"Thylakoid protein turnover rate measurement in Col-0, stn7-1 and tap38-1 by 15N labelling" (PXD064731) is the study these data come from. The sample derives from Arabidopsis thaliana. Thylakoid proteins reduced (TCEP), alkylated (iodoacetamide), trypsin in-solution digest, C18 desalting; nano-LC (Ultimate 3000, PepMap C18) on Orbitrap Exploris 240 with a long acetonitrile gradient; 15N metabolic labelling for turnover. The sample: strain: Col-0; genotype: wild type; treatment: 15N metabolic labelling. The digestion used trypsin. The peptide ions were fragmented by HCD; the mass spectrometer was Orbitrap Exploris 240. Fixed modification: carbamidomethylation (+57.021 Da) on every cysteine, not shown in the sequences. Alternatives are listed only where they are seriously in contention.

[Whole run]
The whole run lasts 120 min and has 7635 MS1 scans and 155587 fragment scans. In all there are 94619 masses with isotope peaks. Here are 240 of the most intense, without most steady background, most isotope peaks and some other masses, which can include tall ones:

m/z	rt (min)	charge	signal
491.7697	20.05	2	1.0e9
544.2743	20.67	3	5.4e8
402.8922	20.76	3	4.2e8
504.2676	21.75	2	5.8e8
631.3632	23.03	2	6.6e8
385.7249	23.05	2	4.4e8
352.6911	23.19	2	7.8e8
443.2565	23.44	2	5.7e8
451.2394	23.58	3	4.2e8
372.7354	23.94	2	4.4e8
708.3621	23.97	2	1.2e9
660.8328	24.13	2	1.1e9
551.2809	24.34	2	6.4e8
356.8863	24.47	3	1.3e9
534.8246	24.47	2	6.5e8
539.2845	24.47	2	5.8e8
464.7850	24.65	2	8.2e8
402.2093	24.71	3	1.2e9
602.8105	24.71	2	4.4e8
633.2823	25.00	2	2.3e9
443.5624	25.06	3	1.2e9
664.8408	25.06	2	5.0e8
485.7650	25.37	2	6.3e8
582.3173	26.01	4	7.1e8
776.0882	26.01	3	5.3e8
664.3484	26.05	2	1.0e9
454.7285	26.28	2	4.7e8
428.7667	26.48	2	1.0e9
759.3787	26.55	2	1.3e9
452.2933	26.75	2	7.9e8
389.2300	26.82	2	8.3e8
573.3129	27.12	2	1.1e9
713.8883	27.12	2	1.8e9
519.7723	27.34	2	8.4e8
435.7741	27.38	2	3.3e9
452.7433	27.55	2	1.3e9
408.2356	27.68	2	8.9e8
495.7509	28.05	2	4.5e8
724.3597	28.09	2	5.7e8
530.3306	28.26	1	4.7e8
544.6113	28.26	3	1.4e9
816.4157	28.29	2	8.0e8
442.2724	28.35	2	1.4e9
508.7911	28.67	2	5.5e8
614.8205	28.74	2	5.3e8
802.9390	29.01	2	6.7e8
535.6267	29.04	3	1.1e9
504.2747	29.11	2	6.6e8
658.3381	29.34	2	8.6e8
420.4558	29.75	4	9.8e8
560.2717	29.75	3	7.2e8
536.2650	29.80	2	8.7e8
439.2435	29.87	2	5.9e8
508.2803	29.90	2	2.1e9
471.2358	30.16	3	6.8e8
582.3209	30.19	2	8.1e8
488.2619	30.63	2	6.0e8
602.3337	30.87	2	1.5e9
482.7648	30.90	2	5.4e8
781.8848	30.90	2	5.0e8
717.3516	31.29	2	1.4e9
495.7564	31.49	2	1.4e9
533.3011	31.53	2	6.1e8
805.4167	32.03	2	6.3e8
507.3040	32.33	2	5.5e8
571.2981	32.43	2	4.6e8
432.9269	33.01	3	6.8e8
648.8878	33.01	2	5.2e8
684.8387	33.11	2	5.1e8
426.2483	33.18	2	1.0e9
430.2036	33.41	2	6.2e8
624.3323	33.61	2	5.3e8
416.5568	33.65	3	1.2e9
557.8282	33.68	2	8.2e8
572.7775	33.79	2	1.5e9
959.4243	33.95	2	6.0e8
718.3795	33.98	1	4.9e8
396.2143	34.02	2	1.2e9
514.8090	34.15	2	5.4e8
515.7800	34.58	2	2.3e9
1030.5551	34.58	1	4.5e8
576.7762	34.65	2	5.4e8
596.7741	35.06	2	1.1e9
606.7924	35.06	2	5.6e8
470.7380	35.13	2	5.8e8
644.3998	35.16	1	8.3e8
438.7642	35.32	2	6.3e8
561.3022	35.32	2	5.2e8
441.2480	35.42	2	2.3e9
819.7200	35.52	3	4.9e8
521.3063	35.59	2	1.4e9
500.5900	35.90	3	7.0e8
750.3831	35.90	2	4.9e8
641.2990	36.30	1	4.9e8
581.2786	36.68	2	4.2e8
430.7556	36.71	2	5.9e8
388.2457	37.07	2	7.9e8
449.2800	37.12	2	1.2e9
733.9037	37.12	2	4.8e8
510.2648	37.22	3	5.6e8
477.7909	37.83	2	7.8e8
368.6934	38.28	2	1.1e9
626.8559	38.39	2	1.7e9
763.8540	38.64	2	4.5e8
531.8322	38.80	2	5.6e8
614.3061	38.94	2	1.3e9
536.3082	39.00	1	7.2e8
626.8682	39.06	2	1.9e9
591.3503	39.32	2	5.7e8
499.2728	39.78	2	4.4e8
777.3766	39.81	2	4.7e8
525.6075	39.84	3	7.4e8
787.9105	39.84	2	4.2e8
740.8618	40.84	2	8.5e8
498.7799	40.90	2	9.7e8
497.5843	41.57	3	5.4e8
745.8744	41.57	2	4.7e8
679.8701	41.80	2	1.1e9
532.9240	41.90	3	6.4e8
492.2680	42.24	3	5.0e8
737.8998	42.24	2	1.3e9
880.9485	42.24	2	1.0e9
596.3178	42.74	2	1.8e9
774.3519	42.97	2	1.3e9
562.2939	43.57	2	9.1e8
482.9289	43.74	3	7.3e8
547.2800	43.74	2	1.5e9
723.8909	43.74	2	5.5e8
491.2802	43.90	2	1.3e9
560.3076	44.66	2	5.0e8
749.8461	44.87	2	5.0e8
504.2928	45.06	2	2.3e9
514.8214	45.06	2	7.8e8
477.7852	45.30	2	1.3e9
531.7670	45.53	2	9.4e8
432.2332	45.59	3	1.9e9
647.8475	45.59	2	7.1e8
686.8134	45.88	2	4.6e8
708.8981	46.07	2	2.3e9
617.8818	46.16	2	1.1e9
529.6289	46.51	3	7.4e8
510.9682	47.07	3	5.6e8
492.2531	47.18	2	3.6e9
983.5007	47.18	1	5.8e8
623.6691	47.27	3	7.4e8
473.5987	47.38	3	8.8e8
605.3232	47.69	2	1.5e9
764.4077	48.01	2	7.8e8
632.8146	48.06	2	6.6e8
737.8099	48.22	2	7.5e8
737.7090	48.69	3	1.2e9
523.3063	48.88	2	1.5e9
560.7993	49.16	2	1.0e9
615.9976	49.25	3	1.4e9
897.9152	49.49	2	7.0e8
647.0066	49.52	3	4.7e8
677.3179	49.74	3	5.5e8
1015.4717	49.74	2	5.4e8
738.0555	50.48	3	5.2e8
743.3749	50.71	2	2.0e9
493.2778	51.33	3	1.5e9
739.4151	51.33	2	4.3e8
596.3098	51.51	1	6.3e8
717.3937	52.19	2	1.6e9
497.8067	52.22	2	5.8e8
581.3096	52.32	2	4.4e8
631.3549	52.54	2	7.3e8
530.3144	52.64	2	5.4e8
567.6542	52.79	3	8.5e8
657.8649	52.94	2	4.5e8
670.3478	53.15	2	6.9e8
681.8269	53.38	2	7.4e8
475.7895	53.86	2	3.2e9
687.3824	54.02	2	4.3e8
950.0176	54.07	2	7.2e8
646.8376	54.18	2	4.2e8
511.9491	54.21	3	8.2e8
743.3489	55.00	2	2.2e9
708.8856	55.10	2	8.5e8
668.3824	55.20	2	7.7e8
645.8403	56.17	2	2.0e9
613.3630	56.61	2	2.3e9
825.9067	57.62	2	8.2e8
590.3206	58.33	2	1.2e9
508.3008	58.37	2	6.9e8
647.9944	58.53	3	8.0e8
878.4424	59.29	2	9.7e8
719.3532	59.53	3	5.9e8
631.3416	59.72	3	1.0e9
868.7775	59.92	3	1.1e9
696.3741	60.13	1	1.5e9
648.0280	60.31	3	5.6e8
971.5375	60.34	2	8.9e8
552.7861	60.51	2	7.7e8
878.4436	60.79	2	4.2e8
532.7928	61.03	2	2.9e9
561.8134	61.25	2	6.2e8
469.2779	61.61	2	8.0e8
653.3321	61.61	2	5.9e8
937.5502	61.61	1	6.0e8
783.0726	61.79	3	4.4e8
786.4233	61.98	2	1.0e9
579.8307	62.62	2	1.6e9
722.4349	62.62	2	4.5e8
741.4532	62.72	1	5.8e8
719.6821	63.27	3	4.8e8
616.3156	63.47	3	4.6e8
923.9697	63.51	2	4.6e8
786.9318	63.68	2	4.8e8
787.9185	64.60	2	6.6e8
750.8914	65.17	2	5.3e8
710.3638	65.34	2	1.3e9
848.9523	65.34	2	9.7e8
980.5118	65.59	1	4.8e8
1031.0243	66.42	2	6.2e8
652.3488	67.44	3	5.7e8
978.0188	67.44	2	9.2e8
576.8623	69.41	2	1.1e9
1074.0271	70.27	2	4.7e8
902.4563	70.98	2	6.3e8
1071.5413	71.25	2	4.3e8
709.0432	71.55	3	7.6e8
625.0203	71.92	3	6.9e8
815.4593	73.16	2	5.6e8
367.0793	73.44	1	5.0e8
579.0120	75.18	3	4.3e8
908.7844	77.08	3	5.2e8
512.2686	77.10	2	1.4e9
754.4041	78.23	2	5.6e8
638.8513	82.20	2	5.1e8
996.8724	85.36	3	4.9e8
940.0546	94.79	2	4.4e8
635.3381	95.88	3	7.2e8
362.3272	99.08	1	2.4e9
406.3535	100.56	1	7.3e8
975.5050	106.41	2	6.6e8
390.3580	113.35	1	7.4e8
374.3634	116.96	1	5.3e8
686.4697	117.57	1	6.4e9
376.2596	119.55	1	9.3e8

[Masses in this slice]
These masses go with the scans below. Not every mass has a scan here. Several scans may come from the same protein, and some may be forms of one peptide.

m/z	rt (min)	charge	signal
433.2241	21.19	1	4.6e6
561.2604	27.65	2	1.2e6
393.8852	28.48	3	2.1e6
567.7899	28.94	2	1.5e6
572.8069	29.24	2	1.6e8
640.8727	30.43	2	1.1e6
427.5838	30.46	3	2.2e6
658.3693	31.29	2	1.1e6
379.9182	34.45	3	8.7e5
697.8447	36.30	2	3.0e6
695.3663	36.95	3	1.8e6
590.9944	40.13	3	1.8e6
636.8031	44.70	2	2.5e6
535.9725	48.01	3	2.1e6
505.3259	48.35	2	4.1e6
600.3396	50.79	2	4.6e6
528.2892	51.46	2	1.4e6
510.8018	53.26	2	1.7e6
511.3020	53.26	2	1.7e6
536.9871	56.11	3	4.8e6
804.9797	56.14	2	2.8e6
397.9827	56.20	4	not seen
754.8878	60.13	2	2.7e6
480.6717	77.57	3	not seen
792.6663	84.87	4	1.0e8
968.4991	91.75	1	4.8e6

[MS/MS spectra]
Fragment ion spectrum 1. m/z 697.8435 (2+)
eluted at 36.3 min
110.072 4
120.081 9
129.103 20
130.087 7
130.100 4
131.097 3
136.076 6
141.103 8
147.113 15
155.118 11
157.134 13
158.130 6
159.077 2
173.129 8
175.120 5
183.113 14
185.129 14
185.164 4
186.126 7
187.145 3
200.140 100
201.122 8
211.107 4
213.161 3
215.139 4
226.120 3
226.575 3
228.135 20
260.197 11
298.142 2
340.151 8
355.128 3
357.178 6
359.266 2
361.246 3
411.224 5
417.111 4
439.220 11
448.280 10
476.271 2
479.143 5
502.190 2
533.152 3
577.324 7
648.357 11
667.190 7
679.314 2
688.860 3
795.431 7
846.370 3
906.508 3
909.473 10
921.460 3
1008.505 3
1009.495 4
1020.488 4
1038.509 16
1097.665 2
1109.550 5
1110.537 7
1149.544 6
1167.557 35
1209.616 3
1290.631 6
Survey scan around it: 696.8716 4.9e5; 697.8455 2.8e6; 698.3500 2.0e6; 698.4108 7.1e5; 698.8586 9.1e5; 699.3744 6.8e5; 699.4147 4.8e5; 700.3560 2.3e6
Assignments: immonium F = 120.081; y1-H2O = 129.103; y1-NH3 = 130.087; y1 = 147.113; int TI-CO = 187.145; a2 = 200.140; b2-NH3 = 211.107; int TI = 215.139; b2 = 228.135; y2 = 260.197; b3-NH3 = 340.151; b3 = 357.178; y3 = 361.246; y4 = 448.280; y5 = 577.324; y6 = 648.357; y7 = 795.431; y8 = 909.473; y9 = 1038.509; y10-H2O = 1149.544; y10 = 1167.557
Shortlist:
- NIEENFAESTIK (99%)
From: Protein TIC 214 (TIC214, P56785)

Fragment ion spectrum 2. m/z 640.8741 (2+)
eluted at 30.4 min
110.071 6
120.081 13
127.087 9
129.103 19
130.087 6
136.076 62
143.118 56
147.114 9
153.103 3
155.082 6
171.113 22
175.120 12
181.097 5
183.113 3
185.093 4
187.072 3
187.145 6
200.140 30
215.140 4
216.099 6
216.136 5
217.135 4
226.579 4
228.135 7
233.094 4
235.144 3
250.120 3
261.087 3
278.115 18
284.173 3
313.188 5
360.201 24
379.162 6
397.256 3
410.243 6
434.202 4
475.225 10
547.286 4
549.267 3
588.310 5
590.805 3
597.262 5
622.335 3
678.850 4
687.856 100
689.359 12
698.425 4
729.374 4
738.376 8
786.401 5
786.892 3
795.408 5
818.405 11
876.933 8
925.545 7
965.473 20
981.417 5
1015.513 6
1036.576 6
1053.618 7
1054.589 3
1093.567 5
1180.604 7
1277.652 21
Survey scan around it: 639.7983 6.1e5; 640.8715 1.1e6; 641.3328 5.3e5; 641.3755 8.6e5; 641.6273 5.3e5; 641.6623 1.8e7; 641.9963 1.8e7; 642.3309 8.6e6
Assignments: immonium H = 110.071; y1-H2O = 129.103; y1-NH3 = 130.087; y1 = 147.114; a2 = 200.140; b2 = 228.135; y2 = 284.173; y3 = 397.256; y6 = 698.425; y8 = 925.545; y9-NH3 = 1036.576; y9 = 1053.618
Shortlist:
- NIQNLTTVLHK (90%)
From: Protein TIC 214 (TIC214, P56785)
Another precursor seems to contribute: AVYNTPPSKFETIDQGR/3 at m/z 641.66, with b2 = 171.113; y1 = 175.120; y3 = 360.201; y4 = 475.225; b5 = 549.267; y5 = 588.310; y6 = 689.359; y7 = 818.405; y8 = 965.473; y9 = 1093.567; y10 = 1180.604; y11 = 1277.652

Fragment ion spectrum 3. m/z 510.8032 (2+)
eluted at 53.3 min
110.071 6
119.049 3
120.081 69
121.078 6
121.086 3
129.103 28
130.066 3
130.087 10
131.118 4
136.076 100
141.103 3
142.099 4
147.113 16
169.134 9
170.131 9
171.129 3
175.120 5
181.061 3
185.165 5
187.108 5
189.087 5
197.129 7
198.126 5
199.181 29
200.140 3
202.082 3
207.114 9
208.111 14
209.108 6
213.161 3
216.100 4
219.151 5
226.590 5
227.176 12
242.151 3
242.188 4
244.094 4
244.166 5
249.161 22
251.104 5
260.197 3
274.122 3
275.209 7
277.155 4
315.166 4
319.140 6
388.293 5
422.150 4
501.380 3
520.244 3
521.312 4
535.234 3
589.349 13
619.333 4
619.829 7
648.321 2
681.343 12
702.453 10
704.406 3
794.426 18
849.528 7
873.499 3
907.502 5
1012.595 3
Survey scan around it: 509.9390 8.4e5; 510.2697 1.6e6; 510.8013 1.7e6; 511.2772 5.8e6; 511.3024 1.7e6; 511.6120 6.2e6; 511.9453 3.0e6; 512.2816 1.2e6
Assignments: immonium F = 120.081; immonium F isotope = 121.086; y1-H2O = 129.103; y1-NH3 = 130.087; y1 = 147.113; a2 = 199.181; b2 = 227.176; y2-H2O = 242.188; y2 = 260.197; int CFN = 422.150; y4 = 521.312; int ICFN = 535.234; y5 = 681.343; y6 = 794.426; y7 = 907.502
Shortlist:
- ILICFNLK (99%)
From: Protein TIC 214 (TIC214, P56785)
Another precursor seems to contribute: YLQDYFSNILKK/3 at m/z 511.28, with y2 = 275.209; b2 = 277.155; y3 = 388.293; y4 = 501.380; b4 = 520.244; y6 = 702.453; y7 = 849.528

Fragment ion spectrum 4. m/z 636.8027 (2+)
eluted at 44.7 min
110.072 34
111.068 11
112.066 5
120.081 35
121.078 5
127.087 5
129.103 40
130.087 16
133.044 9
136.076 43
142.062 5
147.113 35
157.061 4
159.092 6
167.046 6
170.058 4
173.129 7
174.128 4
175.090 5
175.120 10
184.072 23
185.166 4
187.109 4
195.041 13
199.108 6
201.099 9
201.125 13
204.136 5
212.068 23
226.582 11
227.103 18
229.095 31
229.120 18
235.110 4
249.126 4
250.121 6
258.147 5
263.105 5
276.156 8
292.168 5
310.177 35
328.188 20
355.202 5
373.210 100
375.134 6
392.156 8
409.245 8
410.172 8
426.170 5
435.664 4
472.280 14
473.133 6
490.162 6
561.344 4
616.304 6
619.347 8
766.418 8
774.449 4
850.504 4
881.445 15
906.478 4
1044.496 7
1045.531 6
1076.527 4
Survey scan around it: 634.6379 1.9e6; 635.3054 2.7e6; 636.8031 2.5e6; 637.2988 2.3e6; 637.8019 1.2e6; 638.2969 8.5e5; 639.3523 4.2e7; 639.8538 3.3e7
Assignments: immonium F = 120.081; y1-H2O = 129.103; y1-NH3 = 130.087; immonium Y = 136.076; y1 = 147.113; int PE-CO = 199.108; a2 = 201.099; b2-NH3 = 212.068; int PE = 227.103; b2 = 229.095; int DF-CO = 235.110; y2-H2O = 258.147; int DF = 263.105; y2 = 276.156; y5²⁺ = 310.177; y3-H2O = 355.202; y3 = 373.210; b3-NH3 = 375.134; b3 = 392.156; int DFF = 410.172; int YDF = 426.170; y4 = 472.280; b4-NH3 = 490.162; y5 = 619.347; y6 = 766.418; y7 = 881.445
Shortlist:
- NNYDFFVPEK (99%)
From: Protein TIC 214 (TIC214, P56785)

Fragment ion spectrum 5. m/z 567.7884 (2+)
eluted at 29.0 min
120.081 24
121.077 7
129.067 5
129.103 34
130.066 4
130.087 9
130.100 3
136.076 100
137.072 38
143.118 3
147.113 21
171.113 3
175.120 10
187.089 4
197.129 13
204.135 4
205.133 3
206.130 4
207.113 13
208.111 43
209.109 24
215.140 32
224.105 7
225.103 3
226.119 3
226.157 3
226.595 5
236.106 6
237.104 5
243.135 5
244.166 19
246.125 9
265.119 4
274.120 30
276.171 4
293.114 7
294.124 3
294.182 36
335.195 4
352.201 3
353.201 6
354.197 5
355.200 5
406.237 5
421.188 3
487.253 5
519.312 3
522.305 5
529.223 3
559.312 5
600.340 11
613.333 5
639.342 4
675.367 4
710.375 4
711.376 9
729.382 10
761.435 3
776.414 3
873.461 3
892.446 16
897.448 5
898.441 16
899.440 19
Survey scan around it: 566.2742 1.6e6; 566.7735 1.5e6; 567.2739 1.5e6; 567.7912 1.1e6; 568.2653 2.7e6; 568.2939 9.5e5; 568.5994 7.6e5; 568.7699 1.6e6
Assignments: y1-H2O = 129.103; y1-NH3 = 130.087; immonium Y = 136.076; y1 = 147.113; a2 = 215.140; y2-H2O = 226.157; b2 = 243.135; y2 = 244.166; y3-H2O = 355.200; y4 = 487.253; y5 = 600.340; y6-H2O = 711.376; y6 = 729.382; y7 = 892.446
Shortlist:
- EIYELNEPK (99%)
From: Protein TIC 214 (TIC214, P56785)

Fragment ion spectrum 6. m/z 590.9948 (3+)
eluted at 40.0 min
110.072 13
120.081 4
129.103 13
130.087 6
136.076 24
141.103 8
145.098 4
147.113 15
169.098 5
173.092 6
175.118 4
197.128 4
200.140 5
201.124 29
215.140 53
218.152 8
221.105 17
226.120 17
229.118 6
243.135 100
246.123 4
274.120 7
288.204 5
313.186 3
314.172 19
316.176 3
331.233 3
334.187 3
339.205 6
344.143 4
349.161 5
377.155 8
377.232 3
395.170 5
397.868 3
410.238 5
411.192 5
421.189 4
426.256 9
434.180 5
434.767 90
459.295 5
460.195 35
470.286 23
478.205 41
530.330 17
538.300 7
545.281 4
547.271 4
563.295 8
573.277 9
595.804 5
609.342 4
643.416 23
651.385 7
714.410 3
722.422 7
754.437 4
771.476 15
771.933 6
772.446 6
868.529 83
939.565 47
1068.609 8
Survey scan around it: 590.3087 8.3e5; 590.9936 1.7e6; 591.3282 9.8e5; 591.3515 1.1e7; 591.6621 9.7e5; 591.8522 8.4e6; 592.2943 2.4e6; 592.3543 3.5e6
Assignments: y1-H2O = 129.103; y1-NH3 = 130.087; y1 = 147.113; a2 = 201.124; b2 = 229.118; b3 = 344.143; y8-NH3²⁺ = 470.286; y12²⁺ = 714.410; y13²⁺ = 771.933; y8-NH3 = 939.565
Shortlist:
- DLDLDKDKNNLINLK (60%)
- none of these (40%)
From: Protein TIC 214 (TIC214, P56785), if the peptide is right
Another precursor seems to contribute: LEAPQLAQIAK/2 at m/z 591.35, with y2 = 218.152; b2 = 243.135; b3 = 314.172; y3 = 331.233; y5 = 530.330; y6 = 643.416

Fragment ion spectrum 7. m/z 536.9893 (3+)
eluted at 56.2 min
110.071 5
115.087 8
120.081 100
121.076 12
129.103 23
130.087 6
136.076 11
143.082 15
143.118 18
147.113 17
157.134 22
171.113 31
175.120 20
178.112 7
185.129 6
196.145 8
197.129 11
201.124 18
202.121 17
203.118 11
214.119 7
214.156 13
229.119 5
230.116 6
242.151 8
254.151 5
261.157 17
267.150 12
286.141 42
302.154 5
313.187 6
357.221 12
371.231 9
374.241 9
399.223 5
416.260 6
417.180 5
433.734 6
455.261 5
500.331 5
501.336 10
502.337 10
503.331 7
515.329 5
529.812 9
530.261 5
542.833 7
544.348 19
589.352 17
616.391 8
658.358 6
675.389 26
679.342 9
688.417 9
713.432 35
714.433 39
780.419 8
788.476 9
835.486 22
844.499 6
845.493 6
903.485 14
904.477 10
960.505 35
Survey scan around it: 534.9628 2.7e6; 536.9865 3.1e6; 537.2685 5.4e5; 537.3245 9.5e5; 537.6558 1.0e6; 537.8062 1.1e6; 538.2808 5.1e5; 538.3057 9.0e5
Assignments: a2 = 115.087; b2 = 143.082; y1 = 175.120; b3 = 214.119; b4 = 313.187; y7²⁺ = 357.221; y4 = 416.260; b6 = 455.261; y5 = 515.329; y7 = 713.432
Shortlist:
- AAAVAAVASAIPTVAAVR (90%)
From: Early nodulin-93 (At5g25940, A0A178U994)
Another precursor seems to contribute: LGDIMGLLNK/2 at m/z 537.30, with y1 = 147.113; b2 = 171.113; y2 = 261.157; b3 = 286.141; y3 = 374.241; b4 = 399.223; y5 = 544.348; y6 = 675.389; y7 = 788.476

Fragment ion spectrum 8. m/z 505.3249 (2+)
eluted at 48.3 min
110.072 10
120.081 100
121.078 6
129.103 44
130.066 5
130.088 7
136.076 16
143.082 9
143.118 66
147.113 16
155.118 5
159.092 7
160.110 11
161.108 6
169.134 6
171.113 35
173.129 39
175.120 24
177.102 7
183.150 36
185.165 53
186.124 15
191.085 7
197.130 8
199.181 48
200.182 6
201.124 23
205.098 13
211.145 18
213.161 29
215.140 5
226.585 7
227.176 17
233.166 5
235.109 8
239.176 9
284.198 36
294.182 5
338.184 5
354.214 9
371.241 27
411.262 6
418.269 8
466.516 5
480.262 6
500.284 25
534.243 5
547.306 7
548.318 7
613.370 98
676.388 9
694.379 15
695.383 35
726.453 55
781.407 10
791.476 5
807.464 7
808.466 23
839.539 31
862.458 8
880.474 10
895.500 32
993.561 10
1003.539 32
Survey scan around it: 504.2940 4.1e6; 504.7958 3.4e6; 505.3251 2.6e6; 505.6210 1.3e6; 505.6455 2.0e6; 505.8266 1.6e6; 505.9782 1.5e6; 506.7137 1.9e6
Assignments: a2 = 143.118; b2 = 171.113; y1 = 175.120; b3 = 284.198; y3-NH3 = 354.214; y3 = 371.241; y4 = 500.284; y5 = 613.370; y6 = 726.453; y7 = 839.539
Shortlist:
- GILIIEPVR (99%)
From: Protein TIC 214 (TIC214, P56785)
Another precursor seems to contribute: LSIFETGIK/2 at m/z 504.29, with y1 = 147.113; b2 = 201.124; y4 = 418.269; y5 = 547.306; y6 = 694.379; y7 = 807.464

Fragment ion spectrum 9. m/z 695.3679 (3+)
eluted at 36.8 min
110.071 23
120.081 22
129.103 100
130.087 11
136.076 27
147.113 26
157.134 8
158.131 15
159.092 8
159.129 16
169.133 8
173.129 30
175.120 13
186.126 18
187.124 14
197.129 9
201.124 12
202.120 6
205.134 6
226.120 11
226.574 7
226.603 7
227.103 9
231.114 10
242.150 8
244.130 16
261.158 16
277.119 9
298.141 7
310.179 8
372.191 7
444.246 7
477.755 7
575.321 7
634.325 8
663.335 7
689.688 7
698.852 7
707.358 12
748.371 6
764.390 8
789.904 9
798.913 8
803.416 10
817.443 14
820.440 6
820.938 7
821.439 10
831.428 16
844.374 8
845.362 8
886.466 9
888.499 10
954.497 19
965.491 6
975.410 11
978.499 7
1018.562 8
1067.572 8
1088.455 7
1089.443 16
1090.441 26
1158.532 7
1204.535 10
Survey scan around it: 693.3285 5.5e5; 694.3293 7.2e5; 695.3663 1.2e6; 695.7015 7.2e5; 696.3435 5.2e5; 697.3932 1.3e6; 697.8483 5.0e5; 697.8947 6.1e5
Assignments: immonium H = 110.071; y1-H2O = 129.103; y1-NH3 = 130.087; y1 = 147.113; b2-H2O = 226.120; b2-NH3 = 227.103; b2 = 244.130; y2 = 261.158; y3-NH3 = 372.191; b4 = 444.246; y8²⁺ = 477.755; y5 = 575.321; b11²⁺ = 634.325; p-NH3³⁺ = 689.688; b12²⁺ = 698.852; y13²⁺ = 764.390; b14-H2O²⁺ = 789.904; b14²⁺ = 798.913; y7 = 817.443; y14²⁺ = 820.938; y14²⁺ isotope = 821.439; b8 = 886.466; y8 = 954.497; y17²⁺ = 978.499; y9 = 1067.572
Shortlist:
- KDSIISNQMIHELSVQNK (99%)
From: Protein TIC 214 (TIC214, P56785)

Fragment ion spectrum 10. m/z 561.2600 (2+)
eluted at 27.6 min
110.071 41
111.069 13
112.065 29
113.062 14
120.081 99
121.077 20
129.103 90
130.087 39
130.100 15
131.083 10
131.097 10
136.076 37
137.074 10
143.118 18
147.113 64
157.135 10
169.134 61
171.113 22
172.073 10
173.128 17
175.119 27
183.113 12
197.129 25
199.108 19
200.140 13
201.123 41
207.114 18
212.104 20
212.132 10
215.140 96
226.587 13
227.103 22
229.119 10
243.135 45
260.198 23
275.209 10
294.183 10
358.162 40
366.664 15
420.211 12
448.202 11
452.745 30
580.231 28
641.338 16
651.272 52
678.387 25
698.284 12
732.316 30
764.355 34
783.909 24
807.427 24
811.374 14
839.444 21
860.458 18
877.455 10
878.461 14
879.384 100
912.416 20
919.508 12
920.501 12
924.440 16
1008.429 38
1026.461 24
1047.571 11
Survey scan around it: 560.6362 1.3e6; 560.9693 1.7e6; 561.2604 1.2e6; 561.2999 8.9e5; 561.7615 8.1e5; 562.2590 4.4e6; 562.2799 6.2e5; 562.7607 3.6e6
Assignments: y1 = 175.119; a2 = 215.140; b2 = 243.135; b3 = 358.162; y4 = 580.231; y5 = 651.272; y6 = 764.355; y7 = 879.384; y8 = 1008.429
Shortlist:
- LEDLACMNR (99%)
From: Protein TIC 214 (TIC214, P56785)

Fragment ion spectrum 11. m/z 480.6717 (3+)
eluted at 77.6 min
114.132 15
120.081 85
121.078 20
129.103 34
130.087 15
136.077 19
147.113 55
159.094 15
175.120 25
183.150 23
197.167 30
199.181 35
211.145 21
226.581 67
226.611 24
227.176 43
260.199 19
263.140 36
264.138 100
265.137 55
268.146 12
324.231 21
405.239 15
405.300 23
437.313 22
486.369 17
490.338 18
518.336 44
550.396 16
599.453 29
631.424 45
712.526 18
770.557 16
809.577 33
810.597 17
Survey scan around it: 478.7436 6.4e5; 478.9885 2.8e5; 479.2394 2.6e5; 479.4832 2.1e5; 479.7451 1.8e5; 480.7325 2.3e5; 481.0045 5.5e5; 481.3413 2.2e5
Assignments: y1-H2O = 129.103; y1-NH3 = 130.087; immonium Y = 136.077; y1 = 147.113; y2 = 260.199; int ILP = 324.231; y7²⁺ = 405.300; int IILP = 437.313; y4 = 486.369; b4 = 518.336; int PLLII = 550.396; y5 = 599.453; b5 = 631.424
Shortlist:
- KYIILPLLIIIK (99%)
From: Protein TIC 214 (TIC214, P56785)

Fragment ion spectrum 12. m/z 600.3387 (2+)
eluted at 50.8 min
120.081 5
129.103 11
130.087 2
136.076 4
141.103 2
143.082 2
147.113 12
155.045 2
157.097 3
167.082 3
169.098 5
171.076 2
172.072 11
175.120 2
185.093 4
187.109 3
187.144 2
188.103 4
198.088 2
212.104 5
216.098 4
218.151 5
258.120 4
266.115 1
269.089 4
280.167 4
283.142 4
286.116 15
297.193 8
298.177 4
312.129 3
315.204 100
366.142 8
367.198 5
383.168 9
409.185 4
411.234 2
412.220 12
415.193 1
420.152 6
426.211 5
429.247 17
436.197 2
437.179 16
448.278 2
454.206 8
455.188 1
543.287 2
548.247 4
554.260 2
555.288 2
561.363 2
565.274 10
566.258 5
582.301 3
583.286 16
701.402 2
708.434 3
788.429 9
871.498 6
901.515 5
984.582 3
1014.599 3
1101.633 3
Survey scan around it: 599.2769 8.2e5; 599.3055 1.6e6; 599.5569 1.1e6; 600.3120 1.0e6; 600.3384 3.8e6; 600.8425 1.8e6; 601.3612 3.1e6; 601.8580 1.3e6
Assignments: immonium F = 120.081; y1-H2O = 129.103; y1-NH3 = 130.087; immonium Y = 136.076; y1 = 147.113; a2 = 188.103; b2-H2O = 198.088; b2 = 216.098; y4 = 448.278; y5 = 561.363; y6 = 708.434; y7 = 871.498; y8 = 984.582
Shortlist:
- NTLYFISTIK (90%)
From: Protein TIC 214 (TIC214, P56785)

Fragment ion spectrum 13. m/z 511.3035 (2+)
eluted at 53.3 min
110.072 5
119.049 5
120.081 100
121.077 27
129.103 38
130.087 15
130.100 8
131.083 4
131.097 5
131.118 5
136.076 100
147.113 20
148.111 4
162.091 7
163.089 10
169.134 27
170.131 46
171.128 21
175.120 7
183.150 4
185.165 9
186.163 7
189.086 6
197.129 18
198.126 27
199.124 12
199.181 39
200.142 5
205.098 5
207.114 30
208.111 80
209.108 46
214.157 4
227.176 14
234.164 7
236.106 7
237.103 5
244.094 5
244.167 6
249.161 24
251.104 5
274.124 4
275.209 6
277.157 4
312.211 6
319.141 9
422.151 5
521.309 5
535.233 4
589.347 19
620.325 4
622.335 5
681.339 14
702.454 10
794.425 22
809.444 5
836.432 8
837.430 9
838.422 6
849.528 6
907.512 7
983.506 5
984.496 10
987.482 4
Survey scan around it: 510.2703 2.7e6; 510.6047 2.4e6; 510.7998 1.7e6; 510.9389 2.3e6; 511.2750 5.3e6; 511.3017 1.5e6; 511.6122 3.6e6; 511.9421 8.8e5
Assignments: immonium F = 120.081; y1-H2O = 129.103; y1-NH3 = 130.087; y1 = 147.113; a2 = 199.181; b2 = 227.176; int CFN = 422.151; y4 = 521.309; int ICFN = 535.233; y5 = 681.339; y6 = 794.425; y7 = 907.512
Shortlist:
- ILICFNLK selected as M+1 (90%)
From: Protein TIC 214 (TIC214, P56785)

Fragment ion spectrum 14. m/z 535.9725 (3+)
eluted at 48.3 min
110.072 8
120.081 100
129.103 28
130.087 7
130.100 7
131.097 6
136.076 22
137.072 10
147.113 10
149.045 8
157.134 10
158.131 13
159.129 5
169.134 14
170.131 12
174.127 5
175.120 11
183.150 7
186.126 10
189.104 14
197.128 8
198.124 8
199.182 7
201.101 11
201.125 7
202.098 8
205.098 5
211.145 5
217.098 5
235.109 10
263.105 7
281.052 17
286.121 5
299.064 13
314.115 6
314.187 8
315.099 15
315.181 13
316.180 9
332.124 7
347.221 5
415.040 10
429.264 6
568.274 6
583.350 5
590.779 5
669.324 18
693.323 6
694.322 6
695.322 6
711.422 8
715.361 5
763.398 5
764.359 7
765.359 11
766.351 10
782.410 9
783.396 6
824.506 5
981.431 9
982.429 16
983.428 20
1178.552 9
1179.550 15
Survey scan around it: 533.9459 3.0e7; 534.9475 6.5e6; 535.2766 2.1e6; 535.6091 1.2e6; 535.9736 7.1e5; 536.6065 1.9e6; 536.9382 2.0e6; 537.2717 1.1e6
Assignments: immonium F = 120.081; immonium Y = 136.076; y1 = 175.120; y4 = 568.274; y5 = 669.324; b6 = 711.422; y6 = 782.410; b7 = 824.506
Shortlist:
- KLPPFQIITETYR (99%)
From: Protein TIC 214 (TIC214, P56785)

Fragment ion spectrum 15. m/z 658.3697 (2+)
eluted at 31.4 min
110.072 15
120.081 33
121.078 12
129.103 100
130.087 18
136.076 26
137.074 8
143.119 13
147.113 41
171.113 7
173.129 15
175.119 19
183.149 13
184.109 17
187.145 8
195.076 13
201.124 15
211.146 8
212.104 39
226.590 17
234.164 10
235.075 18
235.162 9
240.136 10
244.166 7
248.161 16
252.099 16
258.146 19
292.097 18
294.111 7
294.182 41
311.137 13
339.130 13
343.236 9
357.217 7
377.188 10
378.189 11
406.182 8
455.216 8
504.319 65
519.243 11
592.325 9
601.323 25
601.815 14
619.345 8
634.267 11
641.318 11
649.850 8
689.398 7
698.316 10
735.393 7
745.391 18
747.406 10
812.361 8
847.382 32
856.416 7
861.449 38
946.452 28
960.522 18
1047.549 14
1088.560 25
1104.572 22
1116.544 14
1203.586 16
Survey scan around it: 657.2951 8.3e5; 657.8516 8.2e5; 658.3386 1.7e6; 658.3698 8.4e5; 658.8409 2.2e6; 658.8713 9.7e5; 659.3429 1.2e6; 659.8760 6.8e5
Assignments: y1-H2O = 129.103; y1-NH3 = 130.087; y1 = 147.113; b2-NH3 = 211.146; y2 = 248.161; p-NH3²⁺ = 649.850; y6 = 745.391; y7-H2O = 856.416; y9 = 1088.560
Shortlist:
- KVTIEPWVDTK (90%)
From: Protein TIC 214 (TIC214, P56785)
Another precursor seems to contribute: NPGSVNQDPIFK/2 at m/z 658.34, with b2 = 212.104; y2 = 294.182; y4 = 504.319; y5 = 619.345; y6 = 747.406; y7 = 861.449; y9 = 1047.549; y10 = 1104.572

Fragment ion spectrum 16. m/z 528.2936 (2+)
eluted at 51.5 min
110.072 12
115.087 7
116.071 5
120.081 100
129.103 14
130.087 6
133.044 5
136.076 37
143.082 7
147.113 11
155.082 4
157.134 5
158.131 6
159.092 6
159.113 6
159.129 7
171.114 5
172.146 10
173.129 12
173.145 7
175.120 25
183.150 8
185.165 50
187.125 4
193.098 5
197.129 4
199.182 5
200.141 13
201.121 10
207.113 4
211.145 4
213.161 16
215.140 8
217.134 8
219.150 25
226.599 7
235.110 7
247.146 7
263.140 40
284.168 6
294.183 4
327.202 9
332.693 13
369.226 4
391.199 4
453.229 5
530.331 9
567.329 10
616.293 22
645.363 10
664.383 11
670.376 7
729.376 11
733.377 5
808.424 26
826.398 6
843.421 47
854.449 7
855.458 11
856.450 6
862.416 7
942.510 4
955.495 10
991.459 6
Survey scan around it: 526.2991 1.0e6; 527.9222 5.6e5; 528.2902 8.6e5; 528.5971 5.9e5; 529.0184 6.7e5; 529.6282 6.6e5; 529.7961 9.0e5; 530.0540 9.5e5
Assignments: immonium F = 120.081; immonium Y = 136.076; y1 = 175.120; a2 = 185.165; b2 = 213.161; b3 = 327.202; int NIY = 391.199; y3 = 453.229; y4 = 616.293; y5 = 729.376; y6-NH3 = 826.398; y6 = 843.421
Shortlist:
- LVNIYMFR (98%)
From: Protein TIC 214 (TIC214, P56785) (or a close relative)

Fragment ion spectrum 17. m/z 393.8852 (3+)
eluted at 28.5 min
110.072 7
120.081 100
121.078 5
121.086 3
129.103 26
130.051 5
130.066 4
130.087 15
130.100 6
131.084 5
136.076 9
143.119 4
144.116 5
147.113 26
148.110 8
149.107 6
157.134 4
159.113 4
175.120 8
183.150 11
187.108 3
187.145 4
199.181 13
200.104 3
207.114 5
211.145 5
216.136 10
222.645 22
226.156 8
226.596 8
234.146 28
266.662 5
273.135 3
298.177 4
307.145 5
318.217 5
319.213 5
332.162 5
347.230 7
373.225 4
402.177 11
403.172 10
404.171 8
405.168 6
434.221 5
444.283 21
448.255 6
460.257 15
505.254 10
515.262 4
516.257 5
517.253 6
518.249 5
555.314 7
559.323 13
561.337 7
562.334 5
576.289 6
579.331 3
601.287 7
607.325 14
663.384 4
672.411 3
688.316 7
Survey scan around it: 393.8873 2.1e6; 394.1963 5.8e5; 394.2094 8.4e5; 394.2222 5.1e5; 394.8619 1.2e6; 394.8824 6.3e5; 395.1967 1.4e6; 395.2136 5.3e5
Assignments: immonium F = 120.081; immonium F isotope = 121.086; y1-H2O = 129.103; y1-NH3 = 130.087; y1 = 147.113; int PI-CO = 183.150; int PI = 211.145; y2-H2O = 216.136; y4²⁺ = 222.645; b2 = 226.156; y2 = 234.146; int PIS = 298.177; int PSF = 332.162; y3 = 347.230; y4 = 444.283; b4 = 460.257; y5-H2O = 555.314; a5 = 579.331; b5 = 607.325
Shortlist:
- KPSFFEPISK (99%)
From: Protein TIC 214 (TIC214, P56785)

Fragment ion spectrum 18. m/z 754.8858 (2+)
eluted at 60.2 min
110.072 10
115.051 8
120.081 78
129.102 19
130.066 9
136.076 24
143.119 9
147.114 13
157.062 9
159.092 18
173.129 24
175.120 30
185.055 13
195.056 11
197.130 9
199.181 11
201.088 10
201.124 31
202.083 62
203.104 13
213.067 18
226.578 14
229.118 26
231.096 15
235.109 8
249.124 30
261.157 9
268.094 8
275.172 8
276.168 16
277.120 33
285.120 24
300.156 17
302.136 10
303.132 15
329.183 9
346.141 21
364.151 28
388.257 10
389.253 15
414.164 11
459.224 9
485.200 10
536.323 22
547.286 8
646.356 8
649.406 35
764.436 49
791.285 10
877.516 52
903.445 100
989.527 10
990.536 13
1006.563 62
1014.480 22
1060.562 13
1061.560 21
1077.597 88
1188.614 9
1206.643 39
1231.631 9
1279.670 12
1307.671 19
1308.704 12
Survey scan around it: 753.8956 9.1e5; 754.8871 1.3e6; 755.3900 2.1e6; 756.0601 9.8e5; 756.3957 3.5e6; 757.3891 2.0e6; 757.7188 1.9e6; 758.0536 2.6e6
Assignments: immonium F = 120.081; y1 = 175.120; b2-NH3 = 185.055; int EA = 201.088; b2 = 202.083; y2 = 276.168; b3-H2O = 285.120; int TEA = 302.136; b3 = 303.132; y3 = 389.253; b4-H2O = 414.164; b5-H2O = 485.200; y4 = 536.323; y5 = 649.406; y6 = 764.436; y7 = 877.516; y8-NH3 = 989.527; y8 = 1006.563; y9 = 1077.597; y10 = 1206.643
Shortlist:
- SNTEAELDLFLTR (99%)
From: Protein TIC 214 (TIC214, P56785)
Another precursor seems to contribute: VEAFAETLVSGLDR/2 at m/z 753.90, with b2 = 229.118; b3 = 300.156; y5 = 547.286; y6 = 646.356; y10 = 1060.562

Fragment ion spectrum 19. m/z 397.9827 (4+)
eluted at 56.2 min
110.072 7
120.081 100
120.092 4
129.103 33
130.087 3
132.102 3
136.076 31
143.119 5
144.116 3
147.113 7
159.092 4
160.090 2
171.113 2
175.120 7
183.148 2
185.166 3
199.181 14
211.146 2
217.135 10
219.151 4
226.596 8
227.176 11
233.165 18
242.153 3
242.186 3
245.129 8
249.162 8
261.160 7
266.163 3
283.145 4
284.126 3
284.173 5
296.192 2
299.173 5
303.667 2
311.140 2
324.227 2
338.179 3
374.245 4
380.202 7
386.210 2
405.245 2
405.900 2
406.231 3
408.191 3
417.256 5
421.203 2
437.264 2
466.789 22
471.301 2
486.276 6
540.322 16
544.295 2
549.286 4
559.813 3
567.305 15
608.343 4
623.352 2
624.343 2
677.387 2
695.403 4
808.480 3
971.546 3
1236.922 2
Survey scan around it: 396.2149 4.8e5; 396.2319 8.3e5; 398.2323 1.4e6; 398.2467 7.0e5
Assignments: immonium H = 110.072; immonium F = 120.081; y1-H2O = 129.103; y1-NH3 = 130.087; immonium Y = 136.076; y1 = 147.113; immonium W = 159.092; a2 = 199.181; int FP-CO = 217.135; b2 = 227.176; int LF-CO = 233.165; int LK = 242.186; int FP = 245.129; int LF = 261.160; y2-H2O = 266.163; int FY-CO = 283.145; y2 = 284.173; int FY = 311.140; b3 = 374.245; y9³⁺ = 405.900; y9³⁺ isotope = 406.231; int PFY = 408.191; b4 = 471.301; y7²⁺ = 486.276; y8²⁺ = 559.813; y4 = 567.305; y9²⁺ = 608.343; y5 = 695.403; y6 = 808.480; y7 = 971.546
Shortlist:
- ILFPFYLKPWHK (99%)
From: Protein TIC 214 (TIC214, P56785)

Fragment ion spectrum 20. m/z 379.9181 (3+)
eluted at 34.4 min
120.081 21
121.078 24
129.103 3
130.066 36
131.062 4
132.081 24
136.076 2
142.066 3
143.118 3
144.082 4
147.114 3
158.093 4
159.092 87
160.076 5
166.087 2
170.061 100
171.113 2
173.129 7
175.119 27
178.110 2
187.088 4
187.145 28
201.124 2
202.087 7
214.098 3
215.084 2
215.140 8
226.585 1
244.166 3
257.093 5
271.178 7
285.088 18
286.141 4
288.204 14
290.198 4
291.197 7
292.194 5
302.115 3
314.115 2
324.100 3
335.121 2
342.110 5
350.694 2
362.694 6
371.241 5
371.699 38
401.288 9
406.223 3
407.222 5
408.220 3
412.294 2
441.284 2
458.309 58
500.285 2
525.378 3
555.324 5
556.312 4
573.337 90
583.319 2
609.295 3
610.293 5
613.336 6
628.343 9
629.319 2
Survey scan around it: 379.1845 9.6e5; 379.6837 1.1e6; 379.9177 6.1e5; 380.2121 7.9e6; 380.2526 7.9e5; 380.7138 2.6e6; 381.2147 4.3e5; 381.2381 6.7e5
Against scan 8, the neutral mass is about 128.10 Da heavier. The peaks in common include scan 8's y1, y3 and y4. Moved by the same mass: that scan's b3 to 412.294 (b4 here).
Assignments: y1-NH3 = 158.093; y1 = 175.119; y3 = 371.241; b4 = 412.294; y4 = 500.285; b5 = 525.378
Shortlist:
- KGILIIEPVR (70%)
- ILGPVSIGLLR (10%)
- none of these (20%)
From: Protein TIC 214 (TIC214, P56785), if the peptide is right

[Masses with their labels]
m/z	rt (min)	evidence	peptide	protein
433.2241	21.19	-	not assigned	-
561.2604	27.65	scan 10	LEDLACMNR	TIC214
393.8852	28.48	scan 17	KPSFFEPISK	TIC214
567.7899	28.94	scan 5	EIYELNEPK	TIC214
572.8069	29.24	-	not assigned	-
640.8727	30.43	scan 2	NIQNLTTVLHK	TIC214
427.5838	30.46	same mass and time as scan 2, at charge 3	NIQNLTTVLHK	TIC214
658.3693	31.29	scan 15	KVTIEPWVDTK	TIC214
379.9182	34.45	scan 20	KGILIIEPVR (uncertain)	TIC214, if the peptide is right
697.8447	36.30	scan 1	NIEENFAESTIK	TIC214
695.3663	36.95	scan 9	KDSIISNQMIHELSVQNK	TIC214
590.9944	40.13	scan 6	DLDLDKDKNNLINLK (uncertain)	TIC214, if the peptide is right
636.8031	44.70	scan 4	NNYDFFVPEK	TIC214
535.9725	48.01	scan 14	KLPPFQIITETYR	TIC214
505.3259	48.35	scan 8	GILIIEPVR	TIC214
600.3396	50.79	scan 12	NTLYFISTIK	TIC214
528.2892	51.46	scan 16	LVNIYMFR	TIC214 (or a close relative)
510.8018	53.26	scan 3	ILICFNLK	TIC214
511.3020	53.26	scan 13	ILICFNLK selected as M+1	TIC214
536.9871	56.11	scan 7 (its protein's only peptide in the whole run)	AAAVAAVASAIPTVAAVR	Early nodulin-93 (A0A178U994) (rests on one peptide)
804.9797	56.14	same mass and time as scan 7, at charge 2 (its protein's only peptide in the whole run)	AAAVAAVASAIPTVAAVR	Early nodulin-93 (A0A178U994) (rests on one peptide)
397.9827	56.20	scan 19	ILFPFYLKPWHK	TIC214
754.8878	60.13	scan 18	SNTEAELDLFLTR	TIC214
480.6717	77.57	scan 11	KYIILPLLIIIK	TIC214
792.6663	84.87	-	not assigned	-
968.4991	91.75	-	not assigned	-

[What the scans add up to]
- Scans 1, 2, 3, 4, 5, 8, 9, 10, 11, 12, 13, 14, 15, 16, 17, 18 and 19: 16 peptides of Protein TIC 214 (TIC214, P56785). These scans cover residues 156-163, 499-511, 785-796, 849-860, 903-912, 973-999, 1126-1135, 1356-1366, 1510-1521, 1531-1543, 1608-1616, 1675-1684, 1696-1703, 1717-1727 and 1753-1761 of its 1786 residues. 1 of the peptides could also come from a close relative. Scans 6 and 20 may belong here too.